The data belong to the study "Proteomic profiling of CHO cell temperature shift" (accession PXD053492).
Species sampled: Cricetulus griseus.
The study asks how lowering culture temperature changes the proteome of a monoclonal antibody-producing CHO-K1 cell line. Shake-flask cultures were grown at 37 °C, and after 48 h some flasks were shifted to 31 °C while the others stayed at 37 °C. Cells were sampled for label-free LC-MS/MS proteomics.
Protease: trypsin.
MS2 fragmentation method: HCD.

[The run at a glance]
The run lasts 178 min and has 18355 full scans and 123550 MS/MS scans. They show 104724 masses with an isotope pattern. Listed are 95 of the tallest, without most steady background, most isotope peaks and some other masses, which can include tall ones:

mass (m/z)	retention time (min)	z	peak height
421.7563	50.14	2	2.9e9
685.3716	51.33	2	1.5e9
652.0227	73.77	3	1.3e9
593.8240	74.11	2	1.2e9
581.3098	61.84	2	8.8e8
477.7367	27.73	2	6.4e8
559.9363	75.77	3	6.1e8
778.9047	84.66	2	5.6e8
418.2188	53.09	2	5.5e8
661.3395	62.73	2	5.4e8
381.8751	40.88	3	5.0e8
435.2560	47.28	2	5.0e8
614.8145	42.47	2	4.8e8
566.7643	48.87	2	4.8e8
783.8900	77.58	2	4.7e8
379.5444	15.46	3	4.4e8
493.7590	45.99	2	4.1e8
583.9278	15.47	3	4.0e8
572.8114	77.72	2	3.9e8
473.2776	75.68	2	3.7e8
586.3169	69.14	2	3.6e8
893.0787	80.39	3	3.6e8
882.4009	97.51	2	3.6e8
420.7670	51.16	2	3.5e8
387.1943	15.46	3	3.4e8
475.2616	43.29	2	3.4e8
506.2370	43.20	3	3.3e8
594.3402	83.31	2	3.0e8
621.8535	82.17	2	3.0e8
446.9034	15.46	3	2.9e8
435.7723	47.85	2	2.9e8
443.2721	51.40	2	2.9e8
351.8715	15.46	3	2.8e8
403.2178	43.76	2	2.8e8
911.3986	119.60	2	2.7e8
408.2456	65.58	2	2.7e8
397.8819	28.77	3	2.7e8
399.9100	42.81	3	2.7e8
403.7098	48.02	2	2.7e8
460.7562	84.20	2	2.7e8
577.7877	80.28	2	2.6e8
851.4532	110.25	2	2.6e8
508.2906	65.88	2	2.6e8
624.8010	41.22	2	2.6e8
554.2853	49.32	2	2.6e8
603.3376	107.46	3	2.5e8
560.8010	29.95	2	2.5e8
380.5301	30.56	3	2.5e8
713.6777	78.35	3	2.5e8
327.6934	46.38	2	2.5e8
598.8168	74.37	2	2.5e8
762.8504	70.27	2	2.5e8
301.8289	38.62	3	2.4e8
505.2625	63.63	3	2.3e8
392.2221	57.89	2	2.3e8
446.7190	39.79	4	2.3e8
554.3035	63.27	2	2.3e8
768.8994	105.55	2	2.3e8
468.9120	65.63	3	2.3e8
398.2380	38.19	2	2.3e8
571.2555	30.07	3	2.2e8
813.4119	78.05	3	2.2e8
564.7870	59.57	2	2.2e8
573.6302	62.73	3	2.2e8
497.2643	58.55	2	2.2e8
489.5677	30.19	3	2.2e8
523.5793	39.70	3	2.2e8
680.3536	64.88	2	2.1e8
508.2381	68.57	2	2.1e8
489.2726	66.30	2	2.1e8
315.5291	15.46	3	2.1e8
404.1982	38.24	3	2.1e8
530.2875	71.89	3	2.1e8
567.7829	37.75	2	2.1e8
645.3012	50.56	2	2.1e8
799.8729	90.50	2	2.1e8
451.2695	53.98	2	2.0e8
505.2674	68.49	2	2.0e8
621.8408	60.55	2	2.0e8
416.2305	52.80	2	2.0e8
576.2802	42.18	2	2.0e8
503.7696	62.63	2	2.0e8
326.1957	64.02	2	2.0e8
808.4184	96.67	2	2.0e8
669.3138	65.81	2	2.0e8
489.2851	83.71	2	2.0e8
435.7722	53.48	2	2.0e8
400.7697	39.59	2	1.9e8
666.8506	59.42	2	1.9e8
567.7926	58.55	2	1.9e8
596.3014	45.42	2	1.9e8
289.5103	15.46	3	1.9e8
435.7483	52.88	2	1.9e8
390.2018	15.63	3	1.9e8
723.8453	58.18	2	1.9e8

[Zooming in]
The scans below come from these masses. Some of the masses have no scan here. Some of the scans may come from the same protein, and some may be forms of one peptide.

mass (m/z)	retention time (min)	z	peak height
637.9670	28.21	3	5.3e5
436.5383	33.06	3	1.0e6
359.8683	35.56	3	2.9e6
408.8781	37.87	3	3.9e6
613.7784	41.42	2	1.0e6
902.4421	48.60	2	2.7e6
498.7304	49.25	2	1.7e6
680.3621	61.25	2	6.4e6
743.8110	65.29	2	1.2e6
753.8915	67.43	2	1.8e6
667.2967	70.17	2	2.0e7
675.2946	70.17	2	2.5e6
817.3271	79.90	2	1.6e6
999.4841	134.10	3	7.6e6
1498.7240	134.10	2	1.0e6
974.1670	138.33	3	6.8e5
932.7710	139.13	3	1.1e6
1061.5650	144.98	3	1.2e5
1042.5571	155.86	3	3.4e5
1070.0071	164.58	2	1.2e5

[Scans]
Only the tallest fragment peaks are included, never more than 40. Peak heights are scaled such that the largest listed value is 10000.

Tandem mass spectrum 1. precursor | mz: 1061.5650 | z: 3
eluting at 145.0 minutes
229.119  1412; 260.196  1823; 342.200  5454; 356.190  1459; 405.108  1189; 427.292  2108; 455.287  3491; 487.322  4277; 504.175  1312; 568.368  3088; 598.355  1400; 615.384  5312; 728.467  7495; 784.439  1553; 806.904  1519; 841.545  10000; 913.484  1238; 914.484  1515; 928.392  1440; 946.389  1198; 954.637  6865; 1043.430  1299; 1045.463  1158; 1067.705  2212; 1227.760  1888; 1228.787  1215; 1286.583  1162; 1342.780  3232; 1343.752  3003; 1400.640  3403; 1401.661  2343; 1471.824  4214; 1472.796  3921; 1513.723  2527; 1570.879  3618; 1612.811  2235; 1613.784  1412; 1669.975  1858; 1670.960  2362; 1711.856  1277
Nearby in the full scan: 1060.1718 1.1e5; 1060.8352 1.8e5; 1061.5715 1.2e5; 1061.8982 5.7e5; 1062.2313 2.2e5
What each peak is:
260.196	y2
487.322	y4
615.384	y5
728.467	y6
841.545	y7
954.637	y8
1067.705	y9
1227.760	y10
1342.780	y11
1471.824	y12
1570.879	y13
1669.975	y14
342.200	b3
455.287	b4
568.368	b5
784.439	b7
913.484	b8
1400.640	b14
1513.723	b15
1612.811	b16
1711.856	b17
598.355	y5-NH3
427.292	a4
229.119	int(LD)
356.190	int(LQN)
405.108	int(EDC[+57.0215])
504.175	int(VEDC[+57.0215])
Top candidate: LLDIITDEGNSDGGIVVEDC[+57.0215]LILLQNLLK [high]

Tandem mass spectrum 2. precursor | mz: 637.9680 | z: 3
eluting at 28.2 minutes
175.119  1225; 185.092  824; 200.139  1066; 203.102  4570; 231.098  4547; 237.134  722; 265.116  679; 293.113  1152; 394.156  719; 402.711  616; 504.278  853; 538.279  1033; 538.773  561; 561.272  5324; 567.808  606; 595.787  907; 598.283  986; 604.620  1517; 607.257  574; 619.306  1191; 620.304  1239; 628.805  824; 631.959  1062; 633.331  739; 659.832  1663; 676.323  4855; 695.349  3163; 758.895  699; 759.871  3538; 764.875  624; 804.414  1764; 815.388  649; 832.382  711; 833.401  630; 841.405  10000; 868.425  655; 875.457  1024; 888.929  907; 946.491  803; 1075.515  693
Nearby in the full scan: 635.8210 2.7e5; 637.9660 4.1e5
What each peak is:
175.119	y1
504.278	y4
619.306	y5
676.323	y6
804.414	y7
402.711	y7++
875.457	y8
946.491	y9
538.279	y10++
595.787	y11++
659.832	y12++
695.349	y13++
759.871	y14++
841.405	y15++
561.272	y15+++
231.098	b2
394.156	b3
203.102	a2
631.959	precursor-H2O+++
200.139	int(AK)
265.116	int(EY-CO)
293.113	int(EY)
Top candidate: TEYEAKDEAAKGDEVTR [high]

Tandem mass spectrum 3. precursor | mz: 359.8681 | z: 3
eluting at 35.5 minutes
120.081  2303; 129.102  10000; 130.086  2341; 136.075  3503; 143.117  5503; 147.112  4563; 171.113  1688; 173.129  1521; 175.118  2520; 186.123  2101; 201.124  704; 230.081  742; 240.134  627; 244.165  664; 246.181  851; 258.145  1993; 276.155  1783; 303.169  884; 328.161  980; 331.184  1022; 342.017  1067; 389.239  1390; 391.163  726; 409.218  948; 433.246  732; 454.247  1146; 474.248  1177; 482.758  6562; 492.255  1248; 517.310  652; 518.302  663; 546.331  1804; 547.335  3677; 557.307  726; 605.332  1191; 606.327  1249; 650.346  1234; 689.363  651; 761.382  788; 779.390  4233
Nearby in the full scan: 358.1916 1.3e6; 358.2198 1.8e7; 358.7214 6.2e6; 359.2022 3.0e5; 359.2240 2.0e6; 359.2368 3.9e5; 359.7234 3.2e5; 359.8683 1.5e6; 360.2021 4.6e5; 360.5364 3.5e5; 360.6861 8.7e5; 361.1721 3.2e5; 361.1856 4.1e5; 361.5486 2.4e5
What each peak is:
147.112	y1
276.155	y2
389.239	y3
650.346	y5
779.390	y6
454.247	y7++
303.169	y7+++
482.758	y8++
171.113	b2
689.363	b6
129.102	y1-H2O
130.086	y1-NH3
258.145	y2-H2O
761.382	y6-H2O
474.248	y8-NH3++
143.117	a2
186.123	int(GK)
391.163	int(ENF)
120.081	Imm-F
Top candidate: IGKENFIEK [high]

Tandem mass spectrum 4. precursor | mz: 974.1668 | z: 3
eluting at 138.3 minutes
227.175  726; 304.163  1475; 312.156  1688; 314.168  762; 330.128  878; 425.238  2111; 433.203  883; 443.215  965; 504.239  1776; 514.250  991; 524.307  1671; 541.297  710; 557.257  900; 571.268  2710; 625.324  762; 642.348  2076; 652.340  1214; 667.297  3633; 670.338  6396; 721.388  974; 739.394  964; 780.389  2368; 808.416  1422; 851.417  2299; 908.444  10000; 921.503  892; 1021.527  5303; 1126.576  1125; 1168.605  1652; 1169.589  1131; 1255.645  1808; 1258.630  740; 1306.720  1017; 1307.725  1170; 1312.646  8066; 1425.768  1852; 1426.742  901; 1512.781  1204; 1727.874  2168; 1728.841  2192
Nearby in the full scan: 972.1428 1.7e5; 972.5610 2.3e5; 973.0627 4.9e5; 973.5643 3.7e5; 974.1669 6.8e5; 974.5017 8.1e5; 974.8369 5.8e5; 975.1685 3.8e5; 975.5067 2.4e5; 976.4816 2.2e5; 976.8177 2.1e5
What each peak is:
304.163	y2
433.203	y3
504.239	y4
667.297	y5
780.389	y6
851.417	y7
908.444	y8
1021.527	y9
1168.605	y10
1255.645	y11
1312.646	y12
1512.781	y14
1727.874	y17
314.168	b3
443.215	b4
514.250	b5
571.268	b6
670.338	b7
652.340	b7-H2O
642.348	a7
312.156	int(PVD)
330.128	int(EEA)
425.238	int(PVDL)
524.307	int(PVDLV)
Top candidate: ALEEAGVPVDLVGGTSIGSFIGALYAEER [high]

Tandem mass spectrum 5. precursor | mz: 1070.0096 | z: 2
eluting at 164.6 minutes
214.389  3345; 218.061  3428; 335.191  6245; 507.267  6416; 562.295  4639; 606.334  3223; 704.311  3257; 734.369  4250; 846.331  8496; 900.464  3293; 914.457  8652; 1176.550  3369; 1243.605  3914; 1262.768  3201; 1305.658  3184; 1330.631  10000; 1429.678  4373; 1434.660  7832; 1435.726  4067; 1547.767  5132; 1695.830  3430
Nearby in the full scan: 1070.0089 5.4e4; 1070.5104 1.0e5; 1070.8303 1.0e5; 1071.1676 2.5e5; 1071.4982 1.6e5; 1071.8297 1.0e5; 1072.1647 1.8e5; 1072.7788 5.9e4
What each peak is:
507.267	y5
606.334	y6
1305.658	y12
1434.660	y13
1547.767	y14
218.061	b2
Top candidate: GC[+57.0215]LNFIEENDEVLVAGFGR [fairly high]

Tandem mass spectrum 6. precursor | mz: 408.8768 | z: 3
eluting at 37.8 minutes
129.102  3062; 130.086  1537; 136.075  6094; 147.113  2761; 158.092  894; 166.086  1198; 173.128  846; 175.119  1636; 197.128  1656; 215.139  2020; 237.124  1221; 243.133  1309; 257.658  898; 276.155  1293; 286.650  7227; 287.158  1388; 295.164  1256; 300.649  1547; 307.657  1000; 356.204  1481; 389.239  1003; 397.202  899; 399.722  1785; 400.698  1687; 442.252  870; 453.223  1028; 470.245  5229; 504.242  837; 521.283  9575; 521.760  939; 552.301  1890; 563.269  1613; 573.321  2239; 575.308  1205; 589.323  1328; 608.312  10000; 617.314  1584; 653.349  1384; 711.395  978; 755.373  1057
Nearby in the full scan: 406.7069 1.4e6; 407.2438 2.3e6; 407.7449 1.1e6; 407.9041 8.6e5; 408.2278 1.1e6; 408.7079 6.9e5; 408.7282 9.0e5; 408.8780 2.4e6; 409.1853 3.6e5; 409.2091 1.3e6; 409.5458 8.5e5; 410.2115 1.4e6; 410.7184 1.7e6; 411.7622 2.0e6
What each peak is:
175.119	y1
521.283	y4
608.312	y5
755.373	y6
470.245	b4
617.314	b5
158.092	y1-NH3
453.223	b4-NH3
Top candidate: QIMPFSMKSR [fairly high]

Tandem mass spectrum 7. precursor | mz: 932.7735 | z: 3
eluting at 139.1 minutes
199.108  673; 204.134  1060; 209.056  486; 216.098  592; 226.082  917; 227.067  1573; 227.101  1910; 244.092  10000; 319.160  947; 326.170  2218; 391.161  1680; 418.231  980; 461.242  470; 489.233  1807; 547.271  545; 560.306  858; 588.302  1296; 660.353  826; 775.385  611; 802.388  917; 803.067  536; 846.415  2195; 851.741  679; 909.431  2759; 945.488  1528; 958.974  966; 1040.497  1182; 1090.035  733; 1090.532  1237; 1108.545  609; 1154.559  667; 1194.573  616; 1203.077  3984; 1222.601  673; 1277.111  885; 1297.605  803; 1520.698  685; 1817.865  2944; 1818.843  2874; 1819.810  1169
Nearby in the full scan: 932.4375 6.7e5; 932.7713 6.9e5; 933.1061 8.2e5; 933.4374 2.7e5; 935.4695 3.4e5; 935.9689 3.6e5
What each peak is:
204.134	y2
319.160	y3
418.231	y4
547.271	y5
660.353	y6
775.385	y7
846.415	y8
945.488	y9
1108.545	y10
1222.601	y11
1520.698	y13
1817.865	y16
909.431	y16++
958.974	y17++
1040.497	y18++
1090.035	y19++
1154.559	y20++
1203.077	y21++
802.388	y21+++
1090.532	y10-H2O
1194.573	y21-NH3++
227.067	b2-H2O
199.108	int(PT)
227.101	int(PE)
326.170	int(PEV)
461.242	int(YVPT)
489.233	int(PEVY)
588.302	int(PEVYV)
Top candidate: DEFPEVYVPTVFENYVADIEVDGK with a sodium ion in place of a proton (+21.982 Da) (unlocalised) [fairly high]

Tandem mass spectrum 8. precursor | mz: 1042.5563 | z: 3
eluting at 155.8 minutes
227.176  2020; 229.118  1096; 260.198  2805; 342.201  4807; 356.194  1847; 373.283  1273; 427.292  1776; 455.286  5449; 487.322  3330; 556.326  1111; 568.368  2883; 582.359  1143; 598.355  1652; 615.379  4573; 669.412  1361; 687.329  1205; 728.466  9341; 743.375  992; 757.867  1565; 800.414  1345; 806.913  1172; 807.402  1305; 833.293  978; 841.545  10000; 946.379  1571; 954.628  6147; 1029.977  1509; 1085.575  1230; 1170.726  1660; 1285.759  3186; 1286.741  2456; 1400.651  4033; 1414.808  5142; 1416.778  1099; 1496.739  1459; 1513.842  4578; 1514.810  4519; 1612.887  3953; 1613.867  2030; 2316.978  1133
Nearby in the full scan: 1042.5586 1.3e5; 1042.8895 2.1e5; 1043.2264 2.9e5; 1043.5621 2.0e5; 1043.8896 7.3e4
Against scan 1, the neutral mass is about 57.03 Da lighter. Shared peaks include scan 1's b5, b14, y2, y4, y5, y6, y7 and y8. Moved by the same mass: that scan's y10 to 1170.726, y11 to 1285.759, y12 to 1414.808, y13 to 1513.842.
What each peak is:
260.198	y2
373.283	y3
487.322	y4
615.379	y5
728.466	y6
841.545	y7
954.628	y8
1170.726	y10
1285.759	y11
1414.808	y12
1513.842	y13
227.176	b2
342.201	b3
455.286	b4
568.368	b5
669.412	b6
1400.651	b14
598.355	y5-NH3
1496.739	b15-NH3
427.292	a4
229.118	int(LD)
356.194	int(LQN)
Top candidate: LLDIITDEGNSDGGIVVEDCLILLQNLLK [high]

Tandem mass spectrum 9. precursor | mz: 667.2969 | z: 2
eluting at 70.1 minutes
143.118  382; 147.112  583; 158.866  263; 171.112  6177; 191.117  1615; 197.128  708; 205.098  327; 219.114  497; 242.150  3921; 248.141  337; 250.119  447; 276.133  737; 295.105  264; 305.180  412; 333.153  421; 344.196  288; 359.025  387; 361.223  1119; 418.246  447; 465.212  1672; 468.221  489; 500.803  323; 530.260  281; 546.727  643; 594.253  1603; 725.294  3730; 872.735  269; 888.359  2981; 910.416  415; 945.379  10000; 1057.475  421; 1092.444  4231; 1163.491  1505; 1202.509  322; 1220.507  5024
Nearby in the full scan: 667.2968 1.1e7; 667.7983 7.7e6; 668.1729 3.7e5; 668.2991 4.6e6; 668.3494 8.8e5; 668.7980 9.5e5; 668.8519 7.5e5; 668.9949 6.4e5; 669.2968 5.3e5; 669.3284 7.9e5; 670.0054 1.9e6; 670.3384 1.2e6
What each peak is:
147.112	y1
305.180	y3
465.212	y4
594.253	y5
725.294	y6
888.359	y7
945.379	y8
1092.444	y9
546.727	y9++
1163.491	y10
1220.507	y11
171.112	b2
242.150	b3
143.118	a2
191.117	int(AF-CO)
205.098	int(FG)
219.114	int(AF)
276.133	int(GAF)
333.153	int(GAFG)
Top candidate: IGAFGYMEC[+57.0215]SAK [high]

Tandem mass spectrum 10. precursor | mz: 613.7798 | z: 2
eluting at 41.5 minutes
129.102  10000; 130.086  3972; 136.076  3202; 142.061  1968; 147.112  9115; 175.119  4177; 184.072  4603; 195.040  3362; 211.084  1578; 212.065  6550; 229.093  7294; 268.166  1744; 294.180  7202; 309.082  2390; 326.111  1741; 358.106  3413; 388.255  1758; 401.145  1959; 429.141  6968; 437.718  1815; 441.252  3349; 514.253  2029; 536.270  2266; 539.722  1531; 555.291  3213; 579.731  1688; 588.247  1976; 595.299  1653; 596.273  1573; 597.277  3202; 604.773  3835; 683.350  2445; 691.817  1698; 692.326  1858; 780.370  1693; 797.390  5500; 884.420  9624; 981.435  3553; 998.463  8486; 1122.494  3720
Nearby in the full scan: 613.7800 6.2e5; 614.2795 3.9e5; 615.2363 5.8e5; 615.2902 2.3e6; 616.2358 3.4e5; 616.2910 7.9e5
What each peak is:
147.112	y1
294.180	y2
441.252	y3
555.291	y4
683.350	y5
797.390	y6
884.420	y7
998.463	y8
229.093	b2
129.102	y1-H2O
130.086	y1-NH3
780.370	y6-NH3
981.435	y8-NH3
211.084	b2-H2O
212.065	b2-NH3
326.111	b3-NH3
604.773	precursor-H2O++
Top candidate: NNNSNQNFFK [high]

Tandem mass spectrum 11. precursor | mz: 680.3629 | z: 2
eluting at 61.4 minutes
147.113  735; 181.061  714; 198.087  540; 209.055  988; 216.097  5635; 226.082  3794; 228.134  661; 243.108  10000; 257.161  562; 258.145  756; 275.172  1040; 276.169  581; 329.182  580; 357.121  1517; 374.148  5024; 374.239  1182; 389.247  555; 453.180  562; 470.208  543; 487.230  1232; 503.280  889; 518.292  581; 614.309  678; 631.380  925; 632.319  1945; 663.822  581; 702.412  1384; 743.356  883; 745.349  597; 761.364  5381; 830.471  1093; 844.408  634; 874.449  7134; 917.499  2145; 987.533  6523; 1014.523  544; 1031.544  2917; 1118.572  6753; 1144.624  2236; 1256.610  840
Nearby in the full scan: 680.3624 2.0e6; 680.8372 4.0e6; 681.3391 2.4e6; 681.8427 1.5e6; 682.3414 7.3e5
What each peak is:
276.169	y2
389.247	y3
518.292	y4
631.380	y5
702.412	y6
830.471	y7
917.499	y8
1031.544	y9
1144.624	y10
216.097	b2
329.182	b3
1014.523	y9-NH3
198.087	b2-H2O
Top candidate: SQLNSQALEITR [high]

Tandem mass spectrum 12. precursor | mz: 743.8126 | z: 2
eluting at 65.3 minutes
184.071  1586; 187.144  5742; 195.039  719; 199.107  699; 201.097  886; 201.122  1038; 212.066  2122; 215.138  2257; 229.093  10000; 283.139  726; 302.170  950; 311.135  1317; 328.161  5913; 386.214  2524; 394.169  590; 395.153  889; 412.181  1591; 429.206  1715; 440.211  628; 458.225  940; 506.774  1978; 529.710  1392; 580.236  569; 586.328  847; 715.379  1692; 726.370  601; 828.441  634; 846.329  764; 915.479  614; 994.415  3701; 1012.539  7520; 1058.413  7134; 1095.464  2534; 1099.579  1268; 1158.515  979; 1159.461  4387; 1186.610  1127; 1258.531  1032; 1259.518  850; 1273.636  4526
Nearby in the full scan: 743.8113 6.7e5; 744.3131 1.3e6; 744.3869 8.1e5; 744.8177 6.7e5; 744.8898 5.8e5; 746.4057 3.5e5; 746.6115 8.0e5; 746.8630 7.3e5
What each peak is:
846.329	y6
1058.413	y8
529.710	y8++
1159.461	y9
580.236	y9++
1258.531	y10
229.093	b2
328.161	b3
429.206	b4
994.415	y8-CH4SO
1095.464	y9-CH4SO
212.066	b2-NH3
311.135	b3-NH3
412.181	b4-NH3
201.097	a2
199.107	int(TP)
201.122	int(VT)
Top candidate: NNVTPDMEEM[+15.9949]YK [medium]; else NNVTPDM[+15.9949]EEMYK [very low]
Same sequence; the site is what is uncertain.

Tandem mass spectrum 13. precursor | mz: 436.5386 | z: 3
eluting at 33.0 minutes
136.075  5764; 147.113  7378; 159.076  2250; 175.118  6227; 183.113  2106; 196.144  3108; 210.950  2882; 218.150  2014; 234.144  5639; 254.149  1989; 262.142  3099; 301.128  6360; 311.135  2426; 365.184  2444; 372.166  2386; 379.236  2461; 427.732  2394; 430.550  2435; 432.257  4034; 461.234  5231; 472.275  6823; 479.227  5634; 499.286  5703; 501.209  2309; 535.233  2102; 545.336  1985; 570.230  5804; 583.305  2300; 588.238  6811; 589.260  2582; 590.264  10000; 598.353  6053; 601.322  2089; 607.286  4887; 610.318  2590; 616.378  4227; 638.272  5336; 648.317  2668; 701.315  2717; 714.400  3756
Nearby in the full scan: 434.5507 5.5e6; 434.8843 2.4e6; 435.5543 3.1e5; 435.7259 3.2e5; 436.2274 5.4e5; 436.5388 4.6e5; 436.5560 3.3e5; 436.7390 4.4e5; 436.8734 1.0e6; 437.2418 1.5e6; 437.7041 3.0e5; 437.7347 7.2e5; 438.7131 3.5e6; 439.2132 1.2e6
What each peak is:
147.113	y1
234.144	y2
365.184	y3
479.227	y4
607.286	y5
301.128	b2
372.166	b3
501.209	b4
588.238	b5
590.264	y5-NH3
570.230	b5-H2O
136.075	Imm-Y
Top candidate: YHAESLQNMSK [high]

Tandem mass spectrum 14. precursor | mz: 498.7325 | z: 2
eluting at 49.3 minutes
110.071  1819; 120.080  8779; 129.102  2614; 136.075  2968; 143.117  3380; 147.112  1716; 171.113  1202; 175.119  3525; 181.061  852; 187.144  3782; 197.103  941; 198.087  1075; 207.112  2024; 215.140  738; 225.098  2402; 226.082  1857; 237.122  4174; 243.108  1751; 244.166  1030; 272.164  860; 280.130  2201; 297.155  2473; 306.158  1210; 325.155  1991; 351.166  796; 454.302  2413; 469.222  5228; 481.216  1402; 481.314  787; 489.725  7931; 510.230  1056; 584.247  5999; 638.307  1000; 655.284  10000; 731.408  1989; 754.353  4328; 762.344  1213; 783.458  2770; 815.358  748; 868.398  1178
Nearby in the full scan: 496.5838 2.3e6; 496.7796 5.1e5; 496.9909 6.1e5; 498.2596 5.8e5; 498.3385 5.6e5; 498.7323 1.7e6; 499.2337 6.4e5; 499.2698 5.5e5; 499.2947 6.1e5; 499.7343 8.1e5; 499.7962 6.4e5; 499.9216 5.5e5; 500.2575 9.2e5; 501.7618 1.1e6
What each peak is:
175.119	y1
306.158	y2
469.222	y3
584.247	y4
655.284	y5
754.353	y6
868.398	y7
243.108	b2
225.098	b2-H2O
226.082	b2-NH3
510.230	b5-H2O
489.725	precursor-H2O++
143.117	int(VA-CO)
171.113	int(VA)
136.075	Imm-Y
Top candidate: QNVADYMR [high]

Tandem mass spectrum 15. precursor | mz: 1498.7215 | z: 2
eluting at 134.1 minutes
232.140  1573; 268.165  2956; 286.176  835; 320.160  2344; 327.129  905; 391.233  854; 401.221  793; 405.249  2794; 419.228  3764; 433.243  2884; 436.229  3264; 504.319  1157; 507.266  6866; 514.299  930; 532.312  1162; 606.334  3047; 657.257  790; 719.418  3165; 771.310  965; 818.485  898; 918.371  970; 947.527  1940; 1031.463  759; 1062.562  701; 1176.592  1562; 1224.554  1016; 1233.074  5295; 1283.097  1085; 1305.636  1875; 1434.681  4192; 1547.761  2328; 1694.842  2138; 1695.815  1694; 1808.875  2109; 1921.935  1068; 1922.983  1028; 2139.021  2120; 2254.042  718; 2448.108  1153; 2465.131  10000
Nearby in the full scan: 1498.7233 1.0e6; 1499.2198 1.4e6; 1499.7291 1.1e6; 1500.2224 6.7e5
Against scan 5, the neutral mass is about 857.42 Da heavier. The peaks in common include that scan's y5, y6, y12, y13 and y14.
What each peak is:
232.140	y2
436.229	y4
507.266	y5
606.334	y6
719.418	y7
818.485	y8
947.527	y9
1062.562	y10
1176.592	y11
1305.636	y12
1434.681	y13
1547.761	y14
1694.842	y15
1808.875	y16
2139.021	y19
2254.042	y20
2465.131	y22
1233.074	y22++
286.176	b3
433.243	b4
532.312	b5
2448.108	y22-NH3
1224.554	y22-NH3++
268.165	b3-H2O
514.299	b5-H2O
405.249	a4
504.319	a5
320.160	int(TAF)
327.129	int(PND)
419.228	int(TAFV)
Top candidate: ITAFVPNDGC[+57.0215]LNFIEENDEVLVAGFGR [high]

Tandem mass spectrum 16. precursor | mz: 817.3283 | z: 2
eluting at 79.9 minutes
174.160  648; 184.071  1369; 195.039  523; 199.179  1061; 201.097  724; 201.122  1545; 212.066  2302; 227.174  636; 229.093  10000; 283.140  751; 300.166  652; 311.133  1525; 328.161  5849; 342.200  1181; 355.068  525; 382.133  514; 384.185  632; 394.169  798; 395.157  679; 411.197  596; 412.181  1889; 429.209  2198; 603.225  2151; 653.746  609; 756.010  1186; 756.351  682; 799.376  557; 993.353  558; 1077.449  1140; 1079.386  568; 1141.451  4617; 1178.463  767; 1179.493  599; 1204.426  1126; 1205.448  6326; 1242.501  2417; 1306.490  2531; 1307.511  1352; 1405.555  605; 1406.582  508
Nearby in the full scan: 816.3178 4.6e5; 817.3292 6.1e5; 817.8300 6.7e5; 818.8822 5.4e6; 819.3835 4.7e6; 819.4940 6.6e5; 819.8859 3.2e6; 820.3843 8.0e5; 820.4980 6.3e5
What each peak is:
993.353	y7
1205.448	y9
603.225	y9++
1306.490	y10
653.746	y10++
1405.555	y11
229.093	b2
328.161	b3
429.209	b4
1141.451	y9-CH4SO
1242.501	y10-CH4SO
212.066	b2-NH3
311.133	b3-NH3
411.197	b4-H2O
412.181	b4-NH3
201.097	a2
300.166	a3
201.122	int(VT)
Top candidate: NNVTPDMM[+15.9949]EEM[+15.9949]YK [low]; else NNVTPDM[+15.9949]MEEM[+15.9949]YK [very low]; else NNVTPDM[+15.9949]M[+15.9949]EEMYK [very low]
Same sequence; the site is what is uncertain.

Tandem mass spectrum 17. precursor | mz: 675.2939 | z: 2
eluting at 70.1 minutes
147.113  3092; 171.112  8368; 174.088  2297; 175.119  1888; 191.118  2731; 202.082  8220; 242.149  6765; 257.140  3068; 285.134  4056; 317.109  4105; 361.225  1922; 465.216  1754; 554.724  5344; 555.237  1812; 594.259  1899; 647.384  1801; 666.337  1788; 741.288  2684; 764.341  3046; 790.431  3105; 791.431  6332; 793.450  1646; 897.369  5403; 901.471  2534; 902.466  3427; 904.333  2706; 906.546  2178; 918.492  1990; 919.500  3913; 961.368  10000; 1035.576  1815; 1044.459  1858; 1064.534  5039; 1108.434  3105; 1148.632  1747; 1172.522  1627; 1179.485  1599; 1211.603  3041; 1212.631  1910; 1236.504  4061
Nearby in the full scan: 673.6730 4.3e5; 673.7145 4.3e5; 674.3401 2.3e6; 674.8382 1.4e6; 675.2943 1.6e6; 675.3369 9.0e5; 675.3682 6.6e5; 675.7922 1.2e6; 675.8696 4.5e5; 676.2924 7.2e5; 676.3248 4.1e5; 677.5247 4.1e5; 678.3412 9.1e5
Relative to scan 9, the neutral mass is about 15.99 Da heavier. Shared peaks include scan 9's b2, b3, y1, y4 and y5. Shifted by that mass, divided by the ion's charge: that scan's y6 to 741.288, y8 to 961.368, y9 to 1108.434, y9++ to 554.724, y10 to 1179.485.
What each peak is:
147.113	y1
465.216	y4
594.259	y5
741.288	y6
961.368	y8
1108.434	y9
554.724	y9++
1179.485	y10
1236.504	y11
171.112	b2
242.149	b3
Top candidate: IGAFGYM[+15.9949]EC[+57.0215]SAK [high]

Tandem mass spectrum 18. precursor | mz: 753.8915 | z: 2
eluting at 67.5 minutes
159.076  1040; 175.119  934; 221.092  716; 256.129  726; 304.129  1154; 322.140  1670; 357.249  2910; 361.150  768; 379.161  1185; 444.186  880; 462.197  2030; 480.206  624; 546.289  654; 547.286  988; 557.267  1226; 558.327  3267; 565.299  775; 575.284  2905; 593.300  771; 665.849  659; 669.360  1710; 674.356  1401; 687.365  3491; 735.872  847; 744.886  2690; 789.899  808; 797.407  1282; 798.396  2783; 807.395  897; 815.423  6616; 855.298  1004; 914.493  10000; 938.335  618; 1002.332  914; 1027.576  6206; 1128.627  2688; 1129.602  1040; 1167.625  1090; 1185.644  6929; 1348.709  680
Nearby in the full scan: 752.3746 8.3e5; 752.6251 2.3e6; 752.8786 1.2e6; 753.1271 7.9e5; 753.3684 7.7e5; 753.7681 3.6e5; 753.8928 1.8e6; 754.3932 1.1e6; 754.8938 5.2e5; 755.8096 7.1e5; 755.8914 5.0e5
What each peak is:
357.249	y3
558.327	y6
687.365	y7
815.423	y8
914.493	y9
1027.576	y10
1128.627	y11
1185.644	y12
1348.709	y13
159.076	b2
322.140	b3
379.161	b4
480.206	b5
669.360	y7-H2O
797.407	y8-H2O
798.396	y8-NH3
1167.625	y12-H2O
665.849	y13-H2O++
304.129	b3-H2O
361.150	b4-H2O
462.197	b5-H2O
575.284	b6-H2O
674.356	b7-H2O
744.886	precursor-H2O++
221.092	int(GY)
Top candidate: TGYGTLVQEGGSPIK [high]

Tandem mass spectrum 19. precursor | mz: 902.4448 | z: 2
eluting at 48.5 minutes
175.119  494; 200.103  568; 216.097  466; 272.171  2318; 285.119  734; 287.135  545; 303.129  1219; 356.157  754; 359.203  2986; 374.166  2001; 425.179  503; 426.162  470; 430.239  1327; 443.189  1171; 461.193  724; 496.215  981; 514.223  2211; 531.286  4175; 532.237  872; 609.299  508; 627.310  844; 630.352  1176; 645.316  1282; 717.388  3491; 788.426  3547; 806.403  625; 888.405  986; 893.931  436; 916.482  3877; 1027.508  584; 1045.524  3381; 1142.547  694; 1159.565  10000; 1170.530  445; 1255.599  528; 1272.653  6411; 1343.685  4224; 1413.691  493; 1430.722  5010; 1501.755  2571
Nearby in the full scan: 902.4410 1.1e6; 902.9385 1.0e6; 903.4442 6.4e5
What each peak is:
175.119	y1
272.171	y2
359.203	y3
430.239	y4
531.286	y5
630.352	y6
717.388	y7
788.426	y8
916.482	y9
1045.524	y10
1159.565	y11
1272.653	y12
1343.685	y13
1430.722	y14
1501.755	y15
303.129	b3
374.166	b4
461.193	b5
532.237	b6
645.316	b7
888.405	b9
1027.508	y10-H2O
1142.547	y11-NH3
1413.691	y14-NH3
806.403	y16-H2O++
285.119	b3-H2O
356.157	b4-H2O
443.189	b5-H2O
514.223	b6-H2O
627.310	b7-H2O
1255.599	b13-H2O
893.931	precursor-NH3++
200.103	int(QA)
216.097	int(SQ)
287.135	int(SQA)
Top candidate: SSQASALNEQASVTASPR [high]

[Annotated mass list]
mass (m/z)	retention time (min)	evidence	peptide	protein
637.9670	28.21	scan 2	TEYEAKDEAAKGDEVTR	Paip1
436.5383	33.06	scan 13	YHAESLQNMSK	Hexim1
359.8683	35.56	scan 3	IGKENFIEK	Uso1
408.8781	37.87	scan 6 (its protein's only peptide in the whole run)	QIMPFSMKSR	Uncharacterized protein (A0A8C2N6Z8) (rests on one peptide)
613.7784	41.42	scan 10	NNNSNQNFFK	Uso1
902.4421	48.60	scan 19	SSQASALNEQASVTASPR	Uso1
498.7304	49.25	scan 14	QNVADYMR	Rpl5
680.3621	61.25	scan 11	SQLNSQALEITR	Uso1
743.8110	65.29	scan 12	NNVTPDMEEM[+15.9949]YK (site uncertain)	a variant or close relative of Rpl5
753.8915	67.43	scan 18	TGYGTLVQEGGSPIK	Oxct1
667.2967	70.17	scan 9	IGAFGYMEC[+57.0215]SAK	Transforming protein RhoA-like protein (A0A061I739)
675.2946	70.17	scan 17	IGAFGYM[+15.9949]EC[+57.0215]SAK	Transforming protein RhoA-like protein (A0A061I739)
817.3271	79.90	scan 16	NNVTPDMM[+15.9949]EEM[+15.9949]YK (site uncertain)	Rpl5
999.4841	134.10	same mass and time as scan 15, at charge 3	ITAFVPNDGC[+57.0215]LNFIEENDEVLVAGFGR	Rps23
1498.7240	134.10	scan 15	ITAFVPNDGC[+57.0215]LNFIEENDEVLVAGFGR	Rps23
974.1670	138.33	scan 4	ALEEAGVPVDLVGGTSIGSFIGALYAEER	Pnpla6
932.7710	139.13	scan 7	DEFPEVYVPTVFENYVADIEVDGK with a sodium ion in place of a proton (+21.982 Da); the site is not settled	Transforming protein RhoA-like protein (A0A061I739) (or a close relative)
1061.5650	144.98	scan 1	LLDIITDEGNSDGGIVVEDC[+57.0215]LILLQNLLK	Uso1
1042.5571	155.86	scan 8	LLDIITDEGNSDGGIVVEDCLILLQNLLK	Uso1
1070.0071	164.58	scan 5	GC[+57.0215]LNFIEENDEVLVAGFGR	Rps23

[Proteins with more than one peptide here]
- Scans 1, 3, 8, 10, 11 and 19: 5 peptides of General vesicular transport factor p115 (Uso1, A0A9J7F096). These scans cover residues 213-251, 579-587, 772-789 and 806-817 of its 966 residues.
- Scans 5 and 15: 2 peptides of Small ribosomal subunit protein uS12 (Rps23, G3HIY3). These scans cover residues 81-107 of its 143 residues.
- Scans 7, 9 and 17: 2 peptides of Transforming protein RhoA-like protein (H671_4g12612, A0A061I739). These scans cover residues 53-76 and 176-187 of its 218 residues. 1 of the peptides could also come from a close relative.
- Scans 12, 14 and 16: 3 peptides of Large ribosomal subunit protein uL18 (Rpl5, A0A3L7HAC5) or of its close relatives.